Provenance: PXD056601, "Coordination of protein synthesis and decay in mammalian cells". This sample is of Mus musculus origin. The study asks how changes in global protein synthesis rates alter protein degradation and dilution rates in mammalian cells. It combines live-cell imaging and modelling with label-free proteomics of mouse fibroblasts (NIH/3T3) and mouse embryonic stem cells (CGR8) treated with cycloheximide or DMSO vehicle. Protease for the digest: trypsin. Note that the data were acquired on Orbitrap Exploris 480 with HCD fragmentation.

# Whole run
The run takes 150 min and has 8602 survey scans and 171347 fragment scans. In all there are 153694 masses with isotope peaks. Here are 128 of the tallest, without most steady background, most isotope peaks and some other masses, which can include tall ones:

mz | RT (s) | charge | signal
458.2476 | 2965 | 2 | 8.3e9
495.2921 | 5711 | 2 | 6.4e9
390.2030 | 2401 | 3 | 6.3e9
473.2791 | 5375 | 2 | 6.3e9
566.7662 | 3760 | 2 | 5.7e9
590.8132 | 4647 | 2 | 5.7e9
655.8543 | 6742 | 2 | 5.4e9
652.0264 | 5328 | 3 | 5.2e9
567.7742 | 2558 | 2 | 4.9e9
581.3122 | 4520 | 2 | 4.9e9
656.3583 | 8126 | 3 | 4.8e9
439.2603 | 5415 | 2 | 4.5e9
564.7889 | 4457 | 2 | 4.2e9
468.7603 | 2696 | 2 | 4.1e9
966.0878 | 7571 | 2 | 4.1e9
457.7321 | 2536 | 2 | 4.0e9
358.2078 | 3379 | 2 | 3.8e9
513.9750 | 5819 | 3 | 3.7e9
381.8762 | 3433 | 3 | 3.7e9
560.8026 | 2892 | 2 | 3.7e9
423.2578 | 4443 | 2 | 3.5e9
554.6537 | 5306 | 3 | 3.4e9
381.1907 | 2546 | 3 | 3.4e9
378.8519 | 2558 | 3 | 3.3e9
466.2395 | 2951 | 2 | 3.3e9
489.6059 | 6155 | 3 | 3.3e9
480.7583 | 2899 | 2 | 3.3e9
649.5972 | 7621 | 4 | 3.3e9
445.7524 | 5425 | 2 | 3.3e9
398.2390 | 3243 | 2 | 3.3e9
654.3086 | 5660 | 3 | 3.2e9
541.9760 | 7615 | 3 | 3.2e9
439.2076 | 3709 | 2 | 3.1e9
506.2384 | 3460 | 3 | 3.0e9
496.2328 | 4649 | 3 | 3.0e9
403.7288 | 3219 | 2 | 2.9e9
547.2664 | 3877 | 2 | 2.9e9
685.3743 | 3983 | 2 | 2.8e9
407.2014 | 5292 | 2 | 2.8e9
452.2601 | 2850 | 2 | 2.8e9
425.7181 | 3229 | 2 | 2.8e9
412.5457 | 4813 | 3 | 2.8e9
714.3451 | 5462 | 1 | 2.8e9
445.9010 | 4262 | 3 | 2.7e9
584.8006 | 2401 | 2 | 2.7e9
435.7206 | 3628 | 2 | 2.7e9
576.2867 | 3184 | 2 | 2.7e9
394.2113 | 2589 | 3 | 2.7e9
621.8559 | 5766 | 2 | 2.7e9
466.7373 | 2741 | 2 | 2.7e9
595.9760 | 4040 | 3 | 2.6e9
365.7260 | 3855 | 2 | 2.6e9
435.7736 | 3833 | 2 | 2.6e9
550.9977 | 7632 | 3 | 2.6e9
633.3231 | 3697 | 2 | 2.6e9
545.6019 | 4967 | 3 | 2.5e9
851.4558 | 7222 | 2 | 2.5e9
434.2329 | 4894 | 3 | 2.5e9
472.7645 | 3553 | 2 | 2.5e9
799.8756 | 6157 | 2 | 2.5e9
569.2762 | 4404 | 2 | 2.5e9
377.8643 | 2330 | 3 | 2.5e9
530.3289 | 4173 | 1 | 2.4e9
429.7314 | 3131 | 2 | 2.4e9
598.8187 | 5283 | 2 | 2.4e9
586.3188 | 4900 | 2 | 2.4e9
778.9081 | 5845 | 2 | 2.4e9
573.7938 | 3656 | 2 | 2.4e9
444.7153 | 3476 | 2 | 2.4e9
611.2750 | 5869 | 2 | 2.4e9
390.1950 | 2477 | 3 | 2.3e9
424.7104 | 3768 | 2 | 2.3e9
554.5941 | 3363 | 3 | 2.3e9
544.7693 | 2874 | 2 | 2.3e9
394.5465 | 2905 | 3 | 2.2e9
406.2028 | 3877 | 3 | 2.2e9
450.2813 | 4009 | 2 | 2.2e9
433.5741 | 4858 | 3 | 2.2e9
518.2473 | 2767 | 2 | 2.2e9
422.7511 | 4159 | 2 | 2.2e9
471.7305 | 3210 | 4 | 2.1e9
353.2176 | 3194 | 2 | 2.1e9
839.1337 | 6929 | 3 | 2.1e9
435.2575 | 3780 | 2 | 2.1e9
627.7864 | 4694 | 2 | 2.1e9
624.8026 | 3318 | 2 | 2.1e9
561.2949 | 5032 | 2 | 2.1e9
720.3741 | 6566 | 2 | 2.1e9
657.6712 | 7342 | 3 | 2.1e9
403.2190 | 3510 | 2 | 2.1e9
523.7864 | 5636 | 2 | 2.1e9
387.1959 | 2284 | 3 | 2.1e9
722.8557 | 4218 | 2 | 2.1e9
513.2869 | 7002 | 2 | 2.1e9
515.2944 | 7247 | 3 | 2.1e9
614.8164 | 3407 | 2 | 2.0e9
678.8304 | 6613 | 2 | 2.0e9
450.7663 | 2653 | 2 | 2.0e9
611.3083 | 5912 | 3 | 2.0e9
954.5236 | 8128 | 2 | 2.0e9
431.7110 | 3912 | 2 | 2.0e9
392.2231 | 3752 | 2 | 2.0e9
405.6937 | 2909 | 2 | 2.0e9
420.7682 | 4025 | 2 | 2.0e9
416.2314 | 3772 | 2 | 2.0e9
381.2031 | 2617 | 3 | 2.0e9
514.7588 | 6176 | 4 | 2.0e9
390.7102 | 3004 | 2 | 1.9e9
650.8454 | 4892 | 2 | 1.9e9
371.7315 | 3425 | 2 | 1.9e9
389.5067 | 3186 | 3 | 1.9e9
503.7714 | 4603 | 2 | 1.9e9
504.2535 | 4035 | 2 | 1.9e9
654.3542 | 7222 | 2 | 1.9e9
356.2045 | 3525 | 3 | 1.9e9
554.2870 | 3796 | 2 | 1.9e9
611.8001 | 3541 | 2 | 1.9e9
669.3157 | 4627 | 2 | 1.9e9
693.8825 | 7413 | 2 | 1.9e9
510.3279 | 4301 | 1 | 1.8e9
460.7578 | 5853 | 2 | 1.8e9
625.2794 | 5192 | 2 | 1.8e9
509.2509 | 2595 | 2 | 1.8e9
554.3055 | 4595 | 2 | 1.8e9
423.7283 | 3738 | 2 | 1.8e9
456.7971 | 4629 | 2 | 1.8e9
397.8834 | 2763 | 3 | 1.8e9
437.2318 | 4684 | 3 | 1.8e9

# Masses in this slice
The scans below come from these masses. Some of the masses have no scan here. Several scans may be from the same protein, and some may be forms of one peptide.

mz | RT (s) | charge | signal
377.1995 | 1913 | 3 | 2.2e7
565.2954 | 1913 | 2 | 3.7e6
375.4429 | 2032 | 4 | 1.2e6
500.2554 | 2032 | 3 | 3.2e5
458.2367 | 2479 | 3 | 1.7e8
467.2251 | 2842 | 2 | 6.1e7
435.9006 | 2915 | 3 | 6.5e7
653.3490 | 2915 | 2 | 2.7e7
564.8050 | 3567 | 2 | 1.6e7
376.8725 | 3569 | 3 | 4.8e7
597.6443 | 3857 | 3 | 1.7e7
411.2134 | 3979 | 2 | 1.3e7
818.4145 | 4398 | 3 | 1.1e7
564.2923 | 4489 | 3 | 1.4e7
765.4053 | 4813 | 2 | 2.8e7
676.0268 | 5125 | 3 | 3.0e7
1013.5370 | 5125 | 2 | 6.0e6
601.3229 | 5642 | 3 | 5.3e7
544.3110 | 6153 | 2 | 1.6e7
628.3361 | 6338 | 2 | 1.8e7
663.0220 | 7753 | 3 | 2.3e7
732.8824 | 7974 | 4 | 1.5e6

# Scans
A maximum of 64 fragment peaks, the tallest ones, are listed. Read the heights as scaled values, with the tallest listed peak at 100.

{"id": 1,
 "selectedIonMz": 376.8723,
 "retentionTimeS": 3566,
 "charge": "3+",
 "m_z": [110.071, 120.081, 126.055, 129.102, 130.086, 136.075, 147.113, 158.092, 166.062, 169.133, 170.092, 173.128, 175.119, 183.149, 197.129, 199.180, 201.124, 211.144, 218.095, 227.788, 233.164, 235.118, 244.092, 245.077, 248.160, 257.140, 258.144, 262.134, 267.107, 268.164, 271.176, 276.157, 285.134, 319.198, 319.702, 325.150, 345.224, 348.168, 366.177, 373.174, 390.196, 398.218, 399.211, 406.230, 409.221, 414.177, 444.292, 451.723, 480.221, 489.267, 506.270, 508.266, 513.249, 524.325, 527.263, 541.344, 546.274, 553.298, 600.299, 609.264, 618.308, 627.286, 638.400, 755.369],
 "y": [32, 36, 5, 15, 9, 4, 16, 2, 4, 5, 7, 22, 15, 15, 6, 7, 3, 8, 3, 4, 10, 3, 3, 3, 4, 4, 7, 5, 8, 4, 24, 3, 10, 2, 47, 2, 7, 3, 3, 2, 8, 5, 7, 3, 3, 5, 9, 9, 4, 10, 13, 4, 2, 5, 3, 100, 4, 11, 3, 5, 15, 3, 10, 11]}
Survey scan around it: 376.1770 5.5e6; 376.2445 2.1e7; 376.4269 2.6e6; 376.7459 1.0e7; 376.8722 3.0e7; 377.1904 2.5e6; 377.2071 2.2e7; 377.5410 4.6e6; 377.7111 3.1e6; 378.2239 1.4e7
Ranking:
  ILFHEVNEK (confidence 0.99)
Source protein: Mixed lineage kinase domain-like protein (Mlkl, Q9D2Y4)
What each peak is: 110.071 (H immonium) | 120.081 (F immonium) | 129.102 (y1-H2O+) | 130.086 (y1-NH3+) | 147.113 (y1+) | 199.180 (a2+) | 258.144 (y2-H2O+) | 276.157 (y2+) | 348.168 (int HEV-H2O) | 366.177 (int HEV) | 373.174 (y3-NH3+) | 390.196 (y3+) | 398.218 (int LFH) | 414.177 (int FHE) | 451.723 (y7++) | 480.221 (int HEVN) | 489.267 (y4+) | 508.266 (y8++) | 513.249 (int FHEV) | 527.263 (int LFHE) | 600.299 (y5-H2O+) | 618.308 (y5+) | 755.369 (y6+)

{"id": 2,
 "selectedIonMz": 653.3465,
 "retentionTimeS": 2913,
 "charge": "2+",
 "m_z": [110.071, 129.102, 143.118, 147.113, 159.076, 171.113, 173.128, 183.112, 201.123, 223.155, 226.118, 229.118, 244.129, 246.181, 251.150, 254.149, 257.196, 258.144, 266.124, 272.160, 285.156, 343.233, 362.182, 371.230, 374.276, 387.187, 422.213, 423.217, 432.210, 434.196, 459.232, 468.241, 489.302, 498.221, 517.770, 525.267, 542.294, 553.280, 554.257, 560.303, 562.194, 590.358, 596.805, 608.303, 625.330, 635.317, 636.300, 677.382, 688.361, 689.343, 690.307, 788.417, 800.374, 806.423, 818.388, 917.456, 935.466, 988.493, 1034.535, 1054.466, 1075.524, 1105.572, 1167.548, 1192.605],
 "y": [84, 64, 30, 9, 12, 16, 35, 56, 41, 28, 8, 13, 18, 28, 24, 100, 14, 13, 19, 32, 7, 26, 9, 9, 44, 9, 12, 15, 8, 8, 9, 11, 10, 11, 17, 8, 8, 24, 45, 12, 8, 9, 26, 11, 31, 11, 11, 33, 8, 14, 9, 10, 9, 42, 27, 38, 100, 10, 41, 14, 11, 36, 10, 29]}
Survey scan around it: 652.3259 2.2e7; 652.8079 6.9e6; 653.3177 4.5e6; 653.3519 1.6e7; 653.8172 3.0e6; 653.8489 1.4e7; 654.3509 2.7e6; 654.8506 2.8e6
Ranking:
  LSAVEESTDKKV (confidence 0.99)
Source protein: Mixed lineage kinase domain-like protein (Mlkl, Q9D2Y4)
What each peak is: 143.118 (int AV-CO) | 159.076 (int SA) | 171.113 (int AV) | 173.128 (a2+) | 183.112 (b2-H2O+) | 201.123 (b2+) | 229.118 (int VE) | 244.129 (int DK) | 246.181 (y2+) | 254.149 (b3-H2O+) | 257.196 (int KK) | 258.144 (int SAV) | 272.160 (b3+) | 343.233 (a4+) | 371.230 (b4+) | 374.276 (y3+) | 387.187 (int SAVE) | 432.210 (int STDK) | 459.232 (y8-H2O++) | 468.241 (y8++) | 489.302 (y4+) | 517.770 (y9++) | 596.805 (y11++) | 677.382 (y6+) | 788.417 (y7-H2O+) | 806.423 (y7+) | 917.456 (y8-H2O+) | 935.466 (y8+) | 1034.535 (y9+) | 1105.572 (y10+) | 1192.605 (y11+)

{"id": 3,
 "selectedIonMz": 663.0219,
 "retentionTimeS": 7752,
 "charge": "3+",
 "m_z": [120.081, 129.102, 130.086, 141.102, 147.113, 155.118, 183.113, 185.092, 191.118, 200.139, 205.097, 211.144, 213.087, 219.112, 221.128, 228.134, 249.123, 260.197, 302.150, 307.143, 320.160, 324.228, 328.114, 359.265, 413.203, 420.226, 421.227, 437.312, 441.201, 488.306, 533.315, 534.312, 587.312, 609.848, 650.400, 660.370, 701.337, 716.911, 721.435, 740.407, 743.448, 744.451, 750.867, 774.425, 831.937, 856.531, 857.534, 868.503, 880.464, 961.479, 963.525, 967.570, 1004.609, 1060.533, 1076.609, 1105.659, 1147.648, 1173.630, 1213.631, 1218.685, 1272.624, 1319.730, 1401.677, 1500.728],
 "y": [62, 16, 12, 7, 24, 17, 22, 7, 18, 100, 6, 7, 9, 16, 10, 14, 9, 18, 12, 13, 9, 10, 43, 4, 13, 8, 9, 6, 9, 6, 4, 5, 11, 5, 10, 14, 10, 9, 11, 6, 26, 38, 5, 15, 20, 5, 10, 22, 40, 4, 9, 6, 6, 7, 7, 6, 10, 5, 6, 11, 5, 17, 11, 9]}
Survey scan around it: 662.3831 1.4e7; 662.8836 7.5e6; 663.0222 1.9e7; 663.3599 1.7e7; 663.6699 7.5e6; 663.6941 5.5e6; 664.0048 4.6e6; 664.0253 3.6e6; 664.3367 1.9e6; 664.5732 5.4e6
Ranking:
  NLPDDITAALGRFDEVLK (confidence 0.99)
Source protein: Mixed lineage kinase domain-like protein (Mlkl, Q9D2Y4)
What each peak is: 120.081 (F immonium) | 129.102 (y1-H2O+) | 130.086 (y1-NH3+) | 147.113 (y1+) | 185.092 (int PD-CO) | 200.139 (a2+) | 211.144 (int LP) | 213.087 (int PD) | 228.134 (b2+) | 260.197 (y2+) | 328.114 (int PDD) | 359.265 (y3+) | 441.201 (int LPDD) | 488.306 (y4+) | 587.312 (y16+++) | 609.848 (y11++) | 660.370 (y12++) | 716.911 (y13++) | 774.425 (y14++) | 831.937 (y15++) | 880.464 (y16++) | 963.525 (y8+) | 1076.609 (y9+) | 1147.648 (y10+) | 1218.685 (y11+) | 1319.730 (y12+)
Another precursor seems to contribute: FGVEQDVDMVFASFIRK (3+, m/z 663.34): 205.097 (b2+) | 650.400 (y5+) | 721.435 (y6+) | 868.503 (y7+) | 967.570 (y8+) | 1213.631 (y10+)

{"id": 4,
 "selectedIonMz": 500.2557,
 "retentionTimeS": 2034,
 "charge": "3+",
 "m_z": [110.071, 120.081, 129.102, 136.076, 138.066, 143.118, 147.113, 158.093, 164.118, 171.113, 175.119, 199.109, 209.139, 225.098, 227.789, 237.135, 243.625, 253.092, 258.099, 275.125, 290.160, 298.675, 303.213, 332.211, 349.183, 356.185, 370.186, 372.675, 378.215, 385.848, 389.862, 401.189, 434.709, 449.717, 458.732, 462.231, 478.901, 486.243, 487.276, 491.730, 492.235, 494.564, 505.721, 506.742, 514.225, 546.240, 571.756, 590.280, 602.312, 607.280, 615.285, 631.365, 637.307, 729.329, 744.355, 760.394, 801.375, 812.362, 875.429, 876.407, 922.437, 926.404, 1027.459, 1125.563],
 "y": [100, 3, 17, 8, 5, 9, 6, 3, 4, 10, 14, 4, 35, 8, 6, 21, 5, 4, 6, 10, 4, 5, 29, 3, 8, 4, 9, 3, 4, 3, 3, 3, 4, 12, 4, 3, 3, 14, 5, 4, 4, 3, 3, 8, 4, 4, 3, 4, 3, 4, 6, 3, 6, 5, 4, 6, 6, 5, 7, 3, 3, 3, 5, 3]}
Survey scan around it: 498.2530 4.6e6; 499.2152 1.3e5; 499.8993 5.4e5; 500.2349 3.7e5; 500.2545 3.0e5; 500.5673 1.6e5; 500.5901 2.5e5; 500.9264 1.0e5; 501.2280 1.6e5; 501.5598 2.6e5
Ranking:
  HHVLHDQ[Deamidated]NVDKR (confidence 0.85)
  HHVLHDQN[Deamidated]VDKR (confidence 0.15)
Source protein: 2-oxoglutarate dehydrogenase complex component E1 (Ogdh, Q60597)
What each peak is, taking the likeliest candidate: 110.071 (H immonium) | 138.066 (b2++) | 158.093 (y1-NH3+) | 175.119 (y1+) | 209.139 (int HV-CO) | 225.098 (int HD-CO) | 237.135 (int HV) | 253.092 (int HD) | 275.125 (b2+) | 303.213 (y2+) | 356.185 (b3-H2O+) | 370.186 (b6++) | 434.709 (b7++) | 487.276 (b4+) | 491.730 (b8++) | 492.235 (b8++ isotope) | 506.742 (y8++) | 760.394 (y6+) | 875.429 (y7+) | 1125.563 (y9+)

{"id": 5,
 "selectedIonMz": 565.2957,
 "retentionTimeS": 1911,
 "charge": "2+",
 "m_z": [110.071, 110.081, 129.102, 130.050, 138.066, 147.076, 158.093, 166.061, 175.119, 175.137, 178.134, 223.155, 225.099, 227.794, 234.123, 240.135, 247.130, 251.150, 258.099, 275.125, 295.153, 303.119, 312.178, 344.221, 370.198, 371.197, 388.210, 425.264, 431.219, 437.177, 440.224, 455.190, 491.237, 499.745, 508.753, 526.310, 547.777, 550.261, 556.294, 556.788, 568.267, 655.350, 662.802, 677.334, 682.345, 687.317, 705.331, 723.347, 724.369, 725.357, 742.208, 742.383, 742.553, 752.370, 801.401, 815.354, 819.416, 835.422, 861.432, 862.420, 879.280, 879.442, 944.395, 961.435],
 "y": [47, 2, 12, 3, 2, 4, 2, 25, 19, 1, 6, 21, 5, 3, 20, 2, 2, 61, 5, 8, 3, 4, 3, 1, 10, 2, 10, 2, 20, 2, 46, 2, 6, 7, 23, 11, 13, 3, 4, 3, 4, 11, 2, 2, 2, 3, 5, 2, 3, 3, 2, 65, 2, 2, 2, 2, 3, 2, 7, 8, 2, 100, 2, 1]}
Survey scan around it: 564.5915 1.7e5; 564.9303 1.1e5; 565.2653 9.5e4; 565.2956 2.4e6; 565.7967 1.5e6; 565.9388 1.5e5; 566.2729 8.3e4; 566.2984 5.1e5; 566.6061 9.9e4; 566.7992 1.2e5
Ranking:
  LHHSETLHR (confidence 0.99)
Source protein: Mixed lineage kinase domain-like protein (Mlkl, Q9D2Y4)
What each peak is: 110.071 (H immonium) | 158.093 (y1-NH3+) | 175.119 (y1+) | 223.155 (a2+) | 225.099 (int HS) | 247.130 (int HH-CO) | 251.150 (b2+) | 275.125 (int HH) | 295.153 (y2-NH3+) | 312.178 (y2+) | 370.198 (b3-H2O+) | 388.210 (b3+) | 425.264 (y3+) | 431.219 (y7-H2O++) | 440.224 (y7++) | 455.190 (int HSET) | 499.745 (y8-H2O++) | 508.753 (y8++) | 526.310 (y4+) | 556.294 (p-H2O++) | 556.788 (p-NH3++) | 655.350 (y5+) | 677.334 (a6+) | 687.317 (b6-H2O+) | 705.331 (b6+) | 724.369 (y6-H2O+) | 725.357 (y6-NH3+) | 742.383 (y6+) | 861.432 (y7-H2O+) | 862.420 (y7-NH3+) | 879.442 (y7+)

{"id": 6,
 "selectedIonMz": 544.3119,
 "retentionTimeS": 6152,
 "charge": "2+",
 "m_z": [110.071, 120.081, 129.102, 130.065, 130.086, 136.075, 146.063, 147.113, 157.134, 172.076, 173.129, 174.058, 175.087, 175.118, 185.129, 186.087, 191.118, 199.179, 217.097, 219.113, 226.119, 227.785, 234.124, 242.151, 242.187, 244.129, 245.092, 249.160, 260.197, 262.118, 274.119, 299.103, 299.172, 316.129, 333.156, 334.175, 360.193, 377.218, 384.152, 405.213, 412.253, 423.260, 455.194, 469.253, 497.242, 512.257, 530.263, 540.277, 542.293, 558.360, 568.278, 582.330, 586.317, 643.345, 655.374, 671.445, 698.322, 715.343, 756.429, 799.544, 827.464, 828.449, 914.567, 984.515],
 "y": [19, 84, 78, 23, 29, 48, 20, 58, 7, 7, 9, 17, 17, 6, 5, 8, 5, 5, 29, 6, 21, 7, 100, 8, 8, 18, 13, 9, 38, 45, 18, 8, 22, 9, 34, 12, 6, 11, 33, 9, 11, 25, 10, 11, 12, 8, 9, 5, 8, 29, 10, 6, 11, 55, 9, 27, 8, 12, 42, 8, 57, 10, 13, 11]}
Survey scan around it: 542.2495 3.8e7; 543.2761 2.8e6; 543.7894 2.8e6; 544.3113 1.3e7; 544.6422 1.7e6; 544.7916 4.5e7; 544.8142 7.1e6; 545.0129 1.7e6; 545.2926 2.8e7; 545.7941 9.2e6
Ranking:
  [Acetyl]-MDKLGQIIK (confidence 0.99)
Source protein: Mixed lineage kinase domain-like protein (Mlkl, Q9D2Y4)
What each peak is: 129.102 (y1-H2O+) | 130.086 (y1-NH3+) | 146.063 (a1+) | 147.113 (y1+) | 174.058 (b1+) | 242.187 (y2-H2O+) | 260.197 (y2+) | 299.172 (int LGQ) | 412.253 (int LGQI) | 512.257 (b4-H2O+) | 530.263 (b4+) | 558.360 (y5+) | 671.445 (y6+) | 698.322 (b6-NH3+) | 715.343 (b6+) | 799.544 (y7+) | 914.567 (y8+)
Another precursor seems to contribute: NFAIGYYLK (2+, m/z 544.79): 262.118 (b2+) | 333.156 (b3+) | 423.260 (y3+) | 643.345 (y5+) | 756.429 (y6+) | 827.464 (y7+)

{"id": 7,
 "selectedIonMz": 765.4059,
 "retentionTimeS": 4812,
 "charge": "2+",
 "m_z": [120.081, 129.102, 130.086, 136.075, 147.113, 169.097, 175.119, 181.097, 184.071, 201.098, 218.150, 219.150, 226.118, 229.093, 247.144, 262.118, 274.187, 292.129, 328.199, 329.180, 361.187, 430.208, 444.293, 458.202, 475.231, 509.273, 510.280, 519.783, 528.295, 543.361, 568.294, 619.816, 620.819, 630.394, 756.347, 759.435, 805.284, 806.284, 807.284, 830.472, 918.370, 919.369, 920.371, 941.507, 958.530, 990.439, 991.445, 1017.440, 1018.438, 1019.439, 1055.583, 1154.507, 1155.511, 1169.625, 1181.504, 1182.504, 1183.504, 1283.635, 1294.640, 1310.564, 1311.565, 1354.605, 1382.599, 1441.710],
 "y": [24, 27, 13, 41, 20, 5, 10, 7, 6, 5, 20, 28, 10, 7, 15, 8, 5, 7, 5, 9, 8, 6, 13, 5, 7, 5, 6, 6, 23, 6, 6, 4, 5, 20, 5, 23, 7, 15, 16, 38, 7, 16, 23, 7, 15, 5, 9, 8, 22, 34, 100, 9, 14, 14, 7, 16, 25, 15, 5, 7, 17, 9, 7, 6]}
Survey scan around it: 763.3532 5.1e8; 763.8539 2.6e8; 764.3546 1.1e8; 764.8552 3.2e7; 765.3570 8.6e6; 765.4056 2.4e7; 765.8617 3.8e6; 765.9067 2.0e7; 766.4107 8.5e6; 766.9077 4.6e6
Ranking:
  VFNNPQAESVGIVR (confidence 0.99)
Source protein: Mixed lineage kinase domain-like protein (Mlkl, Q9D2Y4)
What each peak is: 120.081 (F immonium) | 175.119 (y1+) | 201.098 (int NN-CO) | 219.150 (a2+) | 226.118 (int PQ) | 229.093 (int NN) | 247.144 (b2+) | 262.118 (int FN) | 274.187 (y2+) | 361.187 (b3+) | 444.293 (y4+) | 458.202 (b4-NH3+) | 475.231 (b4+) | 519.783 (y10-NH3++) | 528.295 (y10++) | 543.361 (y5+) | 630.394 (y6+) | 759.435 (y7+) | 830.472 (y8+) | 941.507 (y9-NH3+) | 958.530 (y9+) | 1055.583 (y10+) | 1169.625 (y11+)

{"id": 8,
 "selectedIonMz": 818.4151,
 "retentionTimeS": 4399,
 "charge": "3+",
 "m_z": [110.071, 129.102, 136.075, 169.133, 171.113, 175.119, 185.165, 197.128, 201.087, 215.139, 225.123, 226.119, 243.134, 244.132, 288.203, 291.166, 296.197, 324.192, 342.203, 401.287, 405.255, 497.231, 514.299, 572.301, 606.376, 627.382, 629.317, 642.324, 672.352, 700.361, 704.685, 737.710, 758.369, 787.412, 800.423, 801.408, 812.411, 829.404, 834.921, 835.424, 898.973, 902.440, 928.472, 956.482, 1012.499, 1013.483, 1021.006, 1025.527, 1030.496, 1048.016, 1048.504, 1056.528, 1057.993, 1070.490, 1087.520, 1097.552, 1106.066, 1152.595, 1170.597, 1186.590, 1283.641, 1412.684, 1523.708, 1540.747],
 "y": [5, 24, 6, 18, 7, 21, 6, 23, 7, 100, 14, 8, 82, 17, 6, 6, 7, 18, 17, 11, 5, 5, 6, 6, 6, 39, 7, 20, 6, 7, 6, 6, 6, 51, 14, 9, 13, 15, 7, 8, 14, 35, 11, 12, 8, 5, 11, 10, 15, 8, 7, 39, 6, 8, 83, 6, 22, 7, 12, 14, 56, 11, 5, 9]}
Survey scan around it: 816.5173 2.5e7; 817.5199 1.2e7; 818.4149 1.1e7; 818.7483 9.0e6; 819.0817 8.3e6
Ranking:
  ELVAEDKKQEPVGQDC[Carbamidomethyl]PELLR (confidence 0.99)
Source protein: Mixed lineage kinase domain-like protein (Mlkl, Q9D2Y4)
What each peak is: 169.133 (int PV-CO) | 171.113 (int VA) | 175.119 (y1+) | 197.128 (int PV) | 201.087 (int AE) | 215.139 (a2+) | 225.123 (b2-H2O+) | 243.134 (b2+) | 288.203 (y2+) | 324.192 (b3-H2O+) | 342.203 (b3+) | 401.287 (y3+) | 514.299 (int KKQE) | 627.382 (y5+) | 642.324 (y11++) | 704.685 (y18+++) | 737.710 (y19+++) | 787.412 (y6+) | 812.411 (p-H2O+++) | 834.921 (y14++) | 835.424 (y14++ isotope) | 898.973 (y15++) | 902.440 (y7+) | 956.482 (y16++) | 1021.006 (y17++) | 1030.496 (y8+) | 1048.016 (y18-NH3++) | 1056.528 (y18++) | 1070.490 (y9-NH3+) | 1087.520 (y9+) | 1097.552 (y19-NH3++) | 1106.066 (y19++) | 1152.595 (b10-H2O+) | 1170.597 (b10+) | 1186.590 (y10+) | 1283.641 (y11+) | 1412.684 (y12+) | 1523.708 (y13-NH3+) | 1540.747 (y13+)

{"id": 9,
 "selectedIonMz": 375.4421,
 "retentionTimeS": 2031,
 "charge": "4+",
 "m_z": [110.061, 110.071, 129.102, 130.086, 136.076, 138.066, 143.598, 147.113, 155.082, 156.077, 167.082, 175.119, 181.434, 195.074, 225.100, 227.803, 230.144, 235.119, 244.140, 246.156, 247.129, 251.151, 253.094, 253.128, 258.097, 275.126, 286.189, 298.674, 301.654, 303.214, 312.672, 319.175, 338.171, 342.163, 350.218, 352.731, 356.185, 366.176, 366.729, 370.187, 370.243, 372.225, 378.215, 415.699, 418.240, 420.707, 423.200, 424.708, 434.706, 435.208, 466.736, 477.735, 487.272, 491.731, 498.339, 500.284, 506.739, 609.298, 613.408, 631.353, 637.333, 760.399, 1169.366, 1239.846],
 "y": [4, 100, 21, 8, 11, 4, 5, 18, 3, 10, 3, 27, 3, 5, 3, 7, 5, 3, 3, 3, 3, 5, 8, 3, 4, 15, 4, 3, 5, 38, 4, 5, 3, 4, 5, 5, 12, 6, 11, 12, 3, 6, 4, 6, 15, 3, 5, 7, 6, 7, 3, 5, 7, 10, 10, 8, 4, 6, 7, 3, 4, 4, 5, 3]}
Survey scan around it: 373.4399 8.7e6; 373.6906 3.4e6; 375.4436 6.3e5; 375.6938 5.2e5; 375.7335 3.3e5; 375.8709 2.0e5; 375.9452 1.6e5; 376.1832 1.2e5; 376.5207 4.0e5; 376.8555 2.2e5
Same neutral mass as scan 4, at another charge and at about the same time. The peaks in common include that scan's b4+, b6++, b7++, b8++, y1+, y2+, y6+ and y8++.
Ranking:
  HHVLHDQ[Deamidated]NVDKR (confidence 0.98)
Source protein: 2-oxoglutarate dehydrogenase complex component E1 (Ogdh, Q60597)
What each peak is: 110.071 (H immonium) | 138.066 (b2++) | 143.598 (y2-NH3++) | 175.119 (y1+) | 225.100 (int HD-CO) | 244.140 (b4++) | 247.129 (b6+++) | 251.151 (int LH) | 253.094 (int HD) | 275.126 (b2+) | 286.189 (y2-NH3+) | 303.214 (y2+) | 312.672 (b5++) | 338.171 (y8+++) | 350.218 (int HVL) | 356.185 (b3-H2O+) | 366.176 (int LHD) | 370.187 (b6++) | 418.240 (y3+) | 434.706 (b7++) | 487.272 (b4+) | 491.731 (b8++) | 500.284 (y4-NH3+) | 506.739 (y8++) | 631.353 (y5+) | 760.399 (y6+)

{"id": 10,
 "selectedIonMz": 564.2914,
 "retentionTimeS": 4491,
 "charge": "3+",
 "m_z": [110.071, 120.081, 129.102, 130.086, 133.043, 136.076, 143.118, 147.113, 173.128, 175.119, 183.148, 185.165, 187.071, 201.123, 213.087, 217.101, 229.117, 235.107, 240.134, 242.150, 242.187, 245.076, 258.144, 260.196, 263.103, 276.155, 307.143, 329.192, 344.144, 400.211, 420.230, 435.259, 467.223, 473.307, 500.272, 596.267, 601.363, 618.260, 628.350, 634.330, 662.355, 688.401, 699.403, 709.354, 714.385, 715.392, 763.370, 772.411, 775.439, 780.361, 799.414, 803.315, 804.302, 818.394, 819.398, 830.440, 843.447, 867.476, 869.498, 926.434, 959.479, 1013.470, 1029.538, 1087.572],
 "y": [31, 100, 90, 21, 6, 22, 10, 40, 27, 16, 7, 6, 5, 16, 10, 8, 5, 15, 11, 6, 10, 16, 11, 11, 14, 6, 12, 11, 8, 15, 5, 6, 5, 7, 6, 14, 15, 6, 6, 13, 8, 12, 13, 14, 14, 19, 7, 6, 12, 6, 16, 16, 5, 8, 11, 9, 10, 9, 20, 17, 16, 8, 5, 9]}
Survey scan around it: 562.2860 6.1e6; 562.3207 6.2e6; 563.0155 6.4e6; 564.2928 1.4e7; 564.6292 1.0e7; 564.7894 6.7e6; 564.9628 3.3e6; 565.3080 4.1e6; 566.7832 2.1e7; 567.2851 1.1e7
Ranking:
  FDEVLKEANQQIEK (confidence 0.99)
Source protein: Mixed lineage kinase domain-like protein (Mlkl, Q9D2Y4)
What each peak is: 120.081 (F immonium) | 129.102 (y1-H2O+) | 130.086 (y1-NH3+) | 147.113 (y1+) | 235.107 (a2+) | 258.144 (y2-H2O+) | 263.103 (b2+) | 276.155 (y2+) | 344.144 (int DEV) | 500.272 (y4-NH3+) | 714.385 (b6-H2O+) | 830.440 (y7+) | 959.479 (y8+) | 1087.572 (y9+)

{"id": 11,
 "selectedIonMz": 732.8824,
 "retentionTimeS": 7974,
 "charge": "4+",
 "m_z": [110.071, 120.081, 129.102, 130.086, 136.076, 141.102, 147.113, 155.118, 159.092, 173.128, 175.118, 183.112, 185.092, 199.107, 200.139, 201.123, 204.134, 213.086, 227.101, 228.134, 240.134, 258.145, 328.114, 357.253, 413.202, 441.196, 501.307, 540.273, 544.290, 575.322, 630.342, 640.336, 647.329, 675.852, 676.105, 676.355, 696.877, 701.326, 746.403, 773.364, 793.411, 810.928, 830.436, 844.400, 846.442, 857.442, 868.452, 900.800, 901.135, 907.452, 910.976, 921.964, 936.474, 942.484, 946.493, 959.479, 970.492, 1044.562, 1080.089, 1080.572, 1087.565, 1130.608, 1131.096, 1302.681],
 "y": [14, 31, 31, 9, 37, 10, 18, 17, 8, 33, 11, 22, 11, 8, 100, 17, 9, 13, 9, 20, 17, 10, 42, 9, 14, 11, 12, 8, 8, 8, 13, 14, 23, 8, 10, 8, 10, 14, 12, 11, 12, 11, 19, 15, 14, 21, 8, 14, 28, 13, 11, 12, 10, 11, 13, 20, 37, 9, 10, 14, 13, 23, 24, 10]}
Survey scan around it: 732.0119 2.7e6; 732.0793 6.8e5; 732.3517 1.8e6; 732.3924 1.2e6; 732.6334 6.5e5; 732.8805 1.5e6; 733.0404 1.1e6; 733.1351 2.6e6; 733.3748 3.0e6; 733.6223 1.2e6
Ranking:
  NLPDDITAALGRFDEVLKEANQQIEK as its M+1 isotope (confidence 0.90)
Source protein: Mixed lineage kinase domain-like protein (Mlkl, Q9D2Y4)
What each peak is: 120.081 (F immonium) | 129.102 (y1-H2O+) | 130.086 (y1-NH3+) | 147.113 (y1+) | 200.139 (a2+) | 228.134 (b2+) | 258.145 (y2-H2O+) | 328.114 (int PDD) | 441.196 (int LPDD) | 544.290 (y9++) | 675.852 (y24++++) | 676.105 (y24++++ isotope) | 676.355 (y24++++ 2nd isotope) | 830.436 (y7+) | 868.452 (y23+++) | 900.800 (y24+++) | 901.135 (y24+++ isotope) | 959.479 (y8+) | 1044.562 (y18++) | 1087.565 (y9+) | 1130.608 (y20++)

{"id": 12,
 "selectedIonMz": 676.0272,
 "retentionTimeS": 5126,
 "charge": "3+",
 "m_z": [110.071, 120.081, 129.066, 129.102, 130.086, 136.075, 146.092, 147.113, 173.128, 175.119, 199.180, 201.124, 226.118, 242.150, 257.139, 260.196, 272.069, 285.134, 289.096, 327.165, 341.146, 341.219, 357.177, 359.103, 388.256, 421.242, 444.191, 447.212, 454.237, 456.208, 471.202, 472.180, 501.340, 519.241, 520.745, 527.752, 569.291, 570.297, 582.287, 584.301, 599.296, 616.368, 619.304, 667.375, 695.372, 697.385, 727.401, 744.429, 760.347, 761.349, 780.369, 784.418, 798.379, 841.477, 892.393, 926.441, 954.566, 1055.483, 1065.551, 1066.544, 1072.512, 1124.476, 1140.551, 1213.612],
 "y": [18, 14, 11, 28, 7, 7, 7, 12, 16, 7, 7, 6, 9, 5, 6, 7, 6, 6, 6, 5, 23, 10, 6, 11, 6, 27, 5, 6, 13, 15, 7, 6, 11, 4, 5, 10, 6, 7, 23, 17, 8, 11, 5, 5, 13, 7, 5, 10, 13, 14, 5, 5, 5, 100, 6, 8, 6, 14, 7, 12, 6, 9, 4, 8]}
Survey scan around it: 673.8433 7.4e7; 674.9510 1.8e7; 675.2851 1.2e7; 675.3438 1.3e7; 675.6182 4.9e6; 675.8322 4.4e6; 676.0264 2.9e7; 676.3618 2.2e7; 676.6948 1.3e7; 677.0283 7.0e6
Ranking:
  QC[Carbamidomethyl]SLKPTQEIPQDLQIK (confidence 0.99)
Source protein: Mixed lineage kinase domain-like protein (Mlkl, Q9D2Y4)
What each peak is: 129.102 (y1-H2O+) | 130.086 (y1-NH3+) | 147.113 (y1+) | 173.128 (int SL-CO) | 201.124 (int SL) | 226.118 (int PQ) | 242.150 (int LQ) | 260.196 (y2+) | 272.069 (b2-NH3+) | 289.096 (b2+) | 327.165 (int PTQ) | 341.146 (int PQD) | 357.177 (int QDL) | 359.103 (b3-NH3+) | 388.256 (y3+) | 421.242 (y7++) | 456.208 (int PTQE) | 471.202 (b4-H2O+) | 472.180 (b4-NH3+) | 501.340 (y4+) | 527.752 (b9-H2O++) | 569.291 (int PTQEI) | 582.287 (int PQDLQ) | 584.301 (b10-H2O++) | 599.296 (b5-H2O+) | 616.368 (y5+) | 695.372 (int PQDLQI) | 727.401 (y6-NH3+) | 744.429 (y6+) | 798.379 (b7-NH3+) | 841.477 (y7+) | 926.441 (b8-NH3+) | 954.566 (y8+) | 1055.483 (b9-NH3+) | 1072.512 (b9+)

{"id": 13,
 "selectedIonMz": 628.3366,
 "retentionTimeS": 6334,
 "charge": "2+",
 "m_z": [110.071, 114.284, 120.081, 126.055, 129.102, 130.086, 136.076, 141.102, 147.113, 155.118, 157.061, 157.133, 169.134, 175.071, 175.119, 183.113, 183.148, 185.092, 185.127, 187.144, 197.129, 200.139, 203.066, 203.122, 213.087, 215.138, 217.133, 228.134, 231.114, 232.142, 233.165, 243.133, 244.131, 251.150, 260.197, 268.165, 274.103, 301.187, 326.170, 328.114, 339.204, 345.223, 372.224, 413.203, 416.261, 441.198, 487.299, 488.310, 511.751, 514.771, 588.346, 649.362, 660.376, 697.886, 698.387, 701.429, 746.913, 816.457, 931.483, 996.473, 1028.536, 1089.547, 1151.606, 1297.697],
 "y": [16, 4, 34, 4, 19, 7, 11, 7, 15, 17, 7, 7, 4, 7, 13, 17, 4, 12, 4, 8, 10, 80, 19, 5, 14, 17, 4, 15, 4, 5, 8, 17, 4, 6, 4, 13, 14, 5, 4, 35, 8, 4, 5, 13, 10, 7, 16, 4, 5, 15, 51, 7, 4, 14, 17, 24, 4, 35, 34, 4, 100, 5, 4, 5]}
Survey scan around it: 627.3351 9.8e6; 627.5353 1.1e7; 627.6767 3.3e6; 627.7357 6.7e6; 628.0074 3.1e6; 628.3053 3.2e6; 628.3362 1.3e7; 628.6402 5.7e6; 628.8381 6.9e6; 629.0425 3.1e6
Compared with scan 3, this peptide measures about 731.39 Da lighter. Recurring here: that scan's b2+. Shifted by that mass: that scan's y8+ to 232.142 (y2+ here), y9+ to 345.223 (y3+ here), y10+ to 416.261 (y4+ here), y11+ to 487.299 (y5+ here), y12+ to 588.346 (y6+ here).
Ranking:
  NLPDDITAALGR (confidence 0.99)
Source protein: Mixed lineage kinase domain-like protein (Mlkl, Q9D2Y4)
What each peak is: 157.133 (int AL-CO) | 175.119 (y1+) | 185.092 (int PD-CO) | 185.127 (int AL) | 187.144 (int IT-CO) | 197.129 (int IT-H2O) | 200.139 (a2+) | 213.087 (int PD) | 215.138 (int IT) | 228.134 (b2+) | 232.142 (y2+) | 244.131 (int TAA) | 326.170 (int LPD) | 328.114 (int PDD) | 345.223 (y3+) | 416.261 (y4+) | 441.198 (int LPDD) | 487.299 (y5+) | 514.771 (y10++) | 588.346 (y6+) | 701.429 (y7+) | 816.457 (y8+) | 931.483 (y9+) | 1028.536 (y10+)

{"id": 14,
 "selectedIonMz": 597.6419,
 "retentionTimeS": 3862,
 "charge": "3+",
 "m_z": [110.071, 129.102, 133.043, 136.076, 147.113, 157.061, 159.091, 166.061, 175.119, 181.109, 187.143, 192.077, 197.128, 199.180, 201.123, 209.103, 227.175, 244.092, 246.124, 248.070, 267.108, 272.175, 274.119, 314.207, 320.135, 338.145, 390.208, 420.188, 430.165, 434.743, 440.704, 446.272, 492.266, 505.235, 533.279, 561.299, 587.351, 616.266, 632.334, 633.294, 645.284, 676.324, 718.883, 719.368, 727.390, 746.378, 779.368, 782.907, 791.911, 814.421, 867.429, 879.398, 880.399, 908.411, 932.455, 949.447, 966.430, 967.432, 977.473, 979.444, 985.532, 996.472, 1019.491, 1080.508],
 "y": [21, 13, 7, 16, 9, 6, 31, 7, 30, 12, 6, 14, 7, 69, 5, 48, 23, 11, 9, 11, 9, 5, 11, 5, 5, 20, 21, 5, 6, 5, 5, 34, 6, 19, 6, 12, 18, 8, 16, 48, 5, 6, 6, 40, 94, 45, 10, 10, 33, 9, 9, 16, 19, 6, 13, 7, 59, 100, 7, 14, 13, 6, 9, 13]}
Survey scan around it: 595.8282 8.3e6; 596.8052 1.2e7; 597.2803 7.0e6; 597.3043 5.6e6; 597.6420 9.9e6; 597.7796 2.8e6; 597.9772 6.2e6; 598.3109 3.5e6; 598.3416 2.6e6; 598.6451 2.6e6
Ranking:
  AHEPSQRPSVDGILER (confidence 0.90)
Source protein: a variant or close relative of Mixed lineage kinase domain-like protein (Mlkl, Q9D2Y4)
What each peak is: 110.071 (H immonium) | 175.119 (y1+) | 181.109 (a2+) | 209.103 (b2+) | 320.135 (b3-H2O+) | 338.145 (b3+) | 587.351 (y5+) | 718.883 (y13-NH3++) | 727.390 (y13++) | 782.907 (y14-H2O++) | 791.911 (y14++) | 985.532 (y9+)
Another precursor seems to contribute: LLSC[Carbamidomethyl]SADGTLR (2+, m/z 596.81): 227.175 (b2+) | 314.207 (b3+) | 446.272 (y4+) | 561.299 (y5+) | 632.334 (y6+) | 719.368 (y7+) | 879.398 (y8+) | 966.430 (y9+)

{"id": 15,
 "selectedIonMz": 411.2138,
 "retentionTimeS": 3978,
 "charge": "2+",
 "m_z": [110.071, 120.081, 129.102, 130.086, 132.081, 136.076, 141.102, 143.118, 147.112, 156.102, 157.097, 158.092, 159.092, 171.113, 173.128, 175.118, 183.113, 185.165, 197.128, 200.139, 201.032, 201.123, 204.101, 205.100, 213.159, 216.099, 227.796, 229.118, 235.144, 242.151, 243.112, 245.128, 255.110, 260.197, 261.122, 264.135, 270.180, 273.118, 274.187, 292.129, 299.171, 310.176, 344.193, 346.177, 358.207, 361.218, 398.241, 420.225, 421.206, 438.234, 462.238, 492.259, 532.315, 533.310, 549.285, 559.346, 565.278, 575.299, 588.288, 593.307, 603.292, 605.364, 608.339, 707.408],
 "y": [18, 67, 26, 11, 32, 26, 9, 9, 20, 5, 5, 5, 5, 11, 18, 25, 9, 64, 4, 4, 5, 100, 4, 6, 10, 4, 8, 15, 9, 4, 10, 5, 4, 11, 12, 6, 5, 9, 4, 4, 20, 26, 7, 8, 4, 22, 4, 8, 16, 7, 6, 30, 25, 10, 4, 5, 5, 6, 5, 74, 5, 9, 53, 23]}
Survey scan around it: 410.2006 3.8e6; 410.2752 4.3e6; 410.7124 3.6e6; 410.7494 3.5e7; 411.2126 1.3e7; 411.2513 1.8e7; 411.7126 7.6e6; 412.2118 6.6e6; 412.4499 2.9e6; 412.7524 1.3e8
Ranking:
  DLTMSVR (confidence 0.98)
Source protein: Mixed lineage kinase domain-like protein (Mlkl, Q9D2Y4)
What each peak is: 158.092 (y1-NH3+) | 175.118 (y1+) | 201.123 (a2+) | 229.118 (b2+) | 274.187 (y2+) | 344.193 (y3-NH3+) | 346.177 (int LTM) | 361.218 (y3+) | 492.259 (y4+) | 575.299 (y5-H2O+) | 593.307 (y5+)

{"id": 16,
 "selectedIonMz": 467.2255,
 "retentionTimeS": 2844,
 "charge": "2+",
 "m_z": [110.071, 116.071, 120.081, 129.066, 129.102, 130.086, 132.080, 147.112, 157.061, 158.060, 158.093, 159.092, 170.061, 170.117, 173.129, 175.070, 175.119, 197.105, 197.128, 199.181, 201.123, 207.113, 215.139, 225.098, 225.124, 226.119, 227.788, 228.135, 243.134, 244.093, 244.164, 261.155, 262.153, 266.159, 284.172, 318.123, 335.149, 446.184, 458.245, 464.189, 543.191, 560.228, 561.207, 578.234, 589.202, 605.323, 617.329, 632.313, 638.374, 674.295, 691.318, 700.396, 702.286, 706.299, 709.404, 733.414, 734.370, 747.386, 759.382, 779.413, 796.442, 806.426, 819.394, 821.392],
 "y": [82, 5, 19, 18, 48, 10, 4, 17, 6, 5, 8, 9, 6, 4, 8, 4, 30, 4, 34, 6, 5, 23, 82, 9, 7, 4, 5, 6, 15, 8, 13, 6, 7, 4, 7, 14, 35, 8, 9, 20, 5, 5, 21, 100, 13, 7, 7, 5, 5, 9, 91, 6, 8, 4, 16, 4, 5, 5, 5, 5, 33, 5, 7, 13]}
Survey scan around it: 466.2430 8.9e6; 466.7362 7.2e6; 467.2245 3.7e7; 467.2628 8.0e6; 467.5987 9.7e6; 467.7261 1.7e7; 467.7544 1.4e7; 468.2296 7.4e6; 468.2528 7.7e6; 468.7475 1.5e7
Ranking:
  EIINEC[Carbamidomethyl]R (confidence 0.99)
Source protein: Mixed lineage kinase domain-like protein (Mlkl, Q9D2Y4)
What each peak is: 158.093 (y1-NH3+) | 175.119 (y1+) | 215.139 (a2+) | 225.124 (b2-H2O+) | 228.135 (int IN) | 243.134 (b2+) | 244.093 (int NE) | 318.123 (y2-NH3+) | 335.149 (y2+) | 446.184 (y3-H2O+) | 464.189 (y3+) | 560.228 (y4-H2O+) | 561.207 (y4-NH3+) | 578.234 (y4+) | 674.295 (y5-NH3+) | 691.318 (y5+)

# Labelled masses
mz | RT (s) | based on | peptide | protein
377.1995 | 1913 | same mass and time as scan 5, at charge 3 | LHHSETLHR | Mlkl
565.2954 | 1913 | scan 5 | LHHSETLHR | Mlkl
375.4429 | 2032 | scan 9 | HHVLHDQ[Deamidated]NVDKR | Ogdh
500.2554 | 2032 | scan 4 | HHVLHDQ[Deamidated]NVDKR (site uncertain) | Ogdh
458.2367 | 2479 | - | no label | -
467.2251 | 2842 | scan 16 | EIINEC[Carbamidomethyl]R | Mlkl
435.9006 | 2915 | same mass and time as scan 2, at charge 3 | LSAVEESTDKKV | Mlkl
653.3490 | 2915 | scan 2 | LSAVEESTDKKV | Mlkl
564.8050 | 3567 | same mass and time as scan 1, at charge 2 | ILFHEVNEK | Mlkl
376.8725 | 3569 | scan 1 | ILFHEVNEK | Mlkl
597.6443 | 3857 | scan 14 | AHEPSQRPSVDGILER | a variant or close relative of Mlkl
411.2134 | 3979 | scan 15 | DLTMSVR | Mlkl
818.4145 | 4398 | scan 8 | ELVAEDKKQEPVGQDC[Carbamidomethyl]PELLR | Mlkl
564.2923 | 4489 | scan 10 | FDEVLKEANQQIEK | Mlkl
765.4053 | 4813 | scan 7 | VFNNPQAESVGIVR | Mlkl
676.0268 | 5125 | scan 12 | QC[Carbamidomethyl]SLKPTQEIPQDLQIK | Mlkl
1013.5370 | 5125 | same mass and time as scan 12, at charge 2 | QC[Carbamidomethyl]SLKPTQEIPQDLQIK | Mlkl
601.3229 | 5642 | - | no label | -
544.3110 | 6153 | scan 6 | [Acetyl]-MDKLGQIIK | Mlkl
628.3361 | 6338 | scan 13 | NLPDDITAALGR | Mlkl
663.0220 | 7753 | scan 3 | NLPDDITAALGRFDEVLK | Mlkl
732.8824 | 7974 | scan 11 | NLPDDITAALGRFDEVLKEANQQIEK as its M+1 isotope | Mlkl

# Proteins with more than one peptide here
- Scans 1, 2, 3, 5, 6, 7, 8, 10, 11, 12, 13, 14, 15 and 16: 14 peptides of Mixed lineage kinase domain-like protein (Mlkl, Q9D2Y4) or of its close relatives.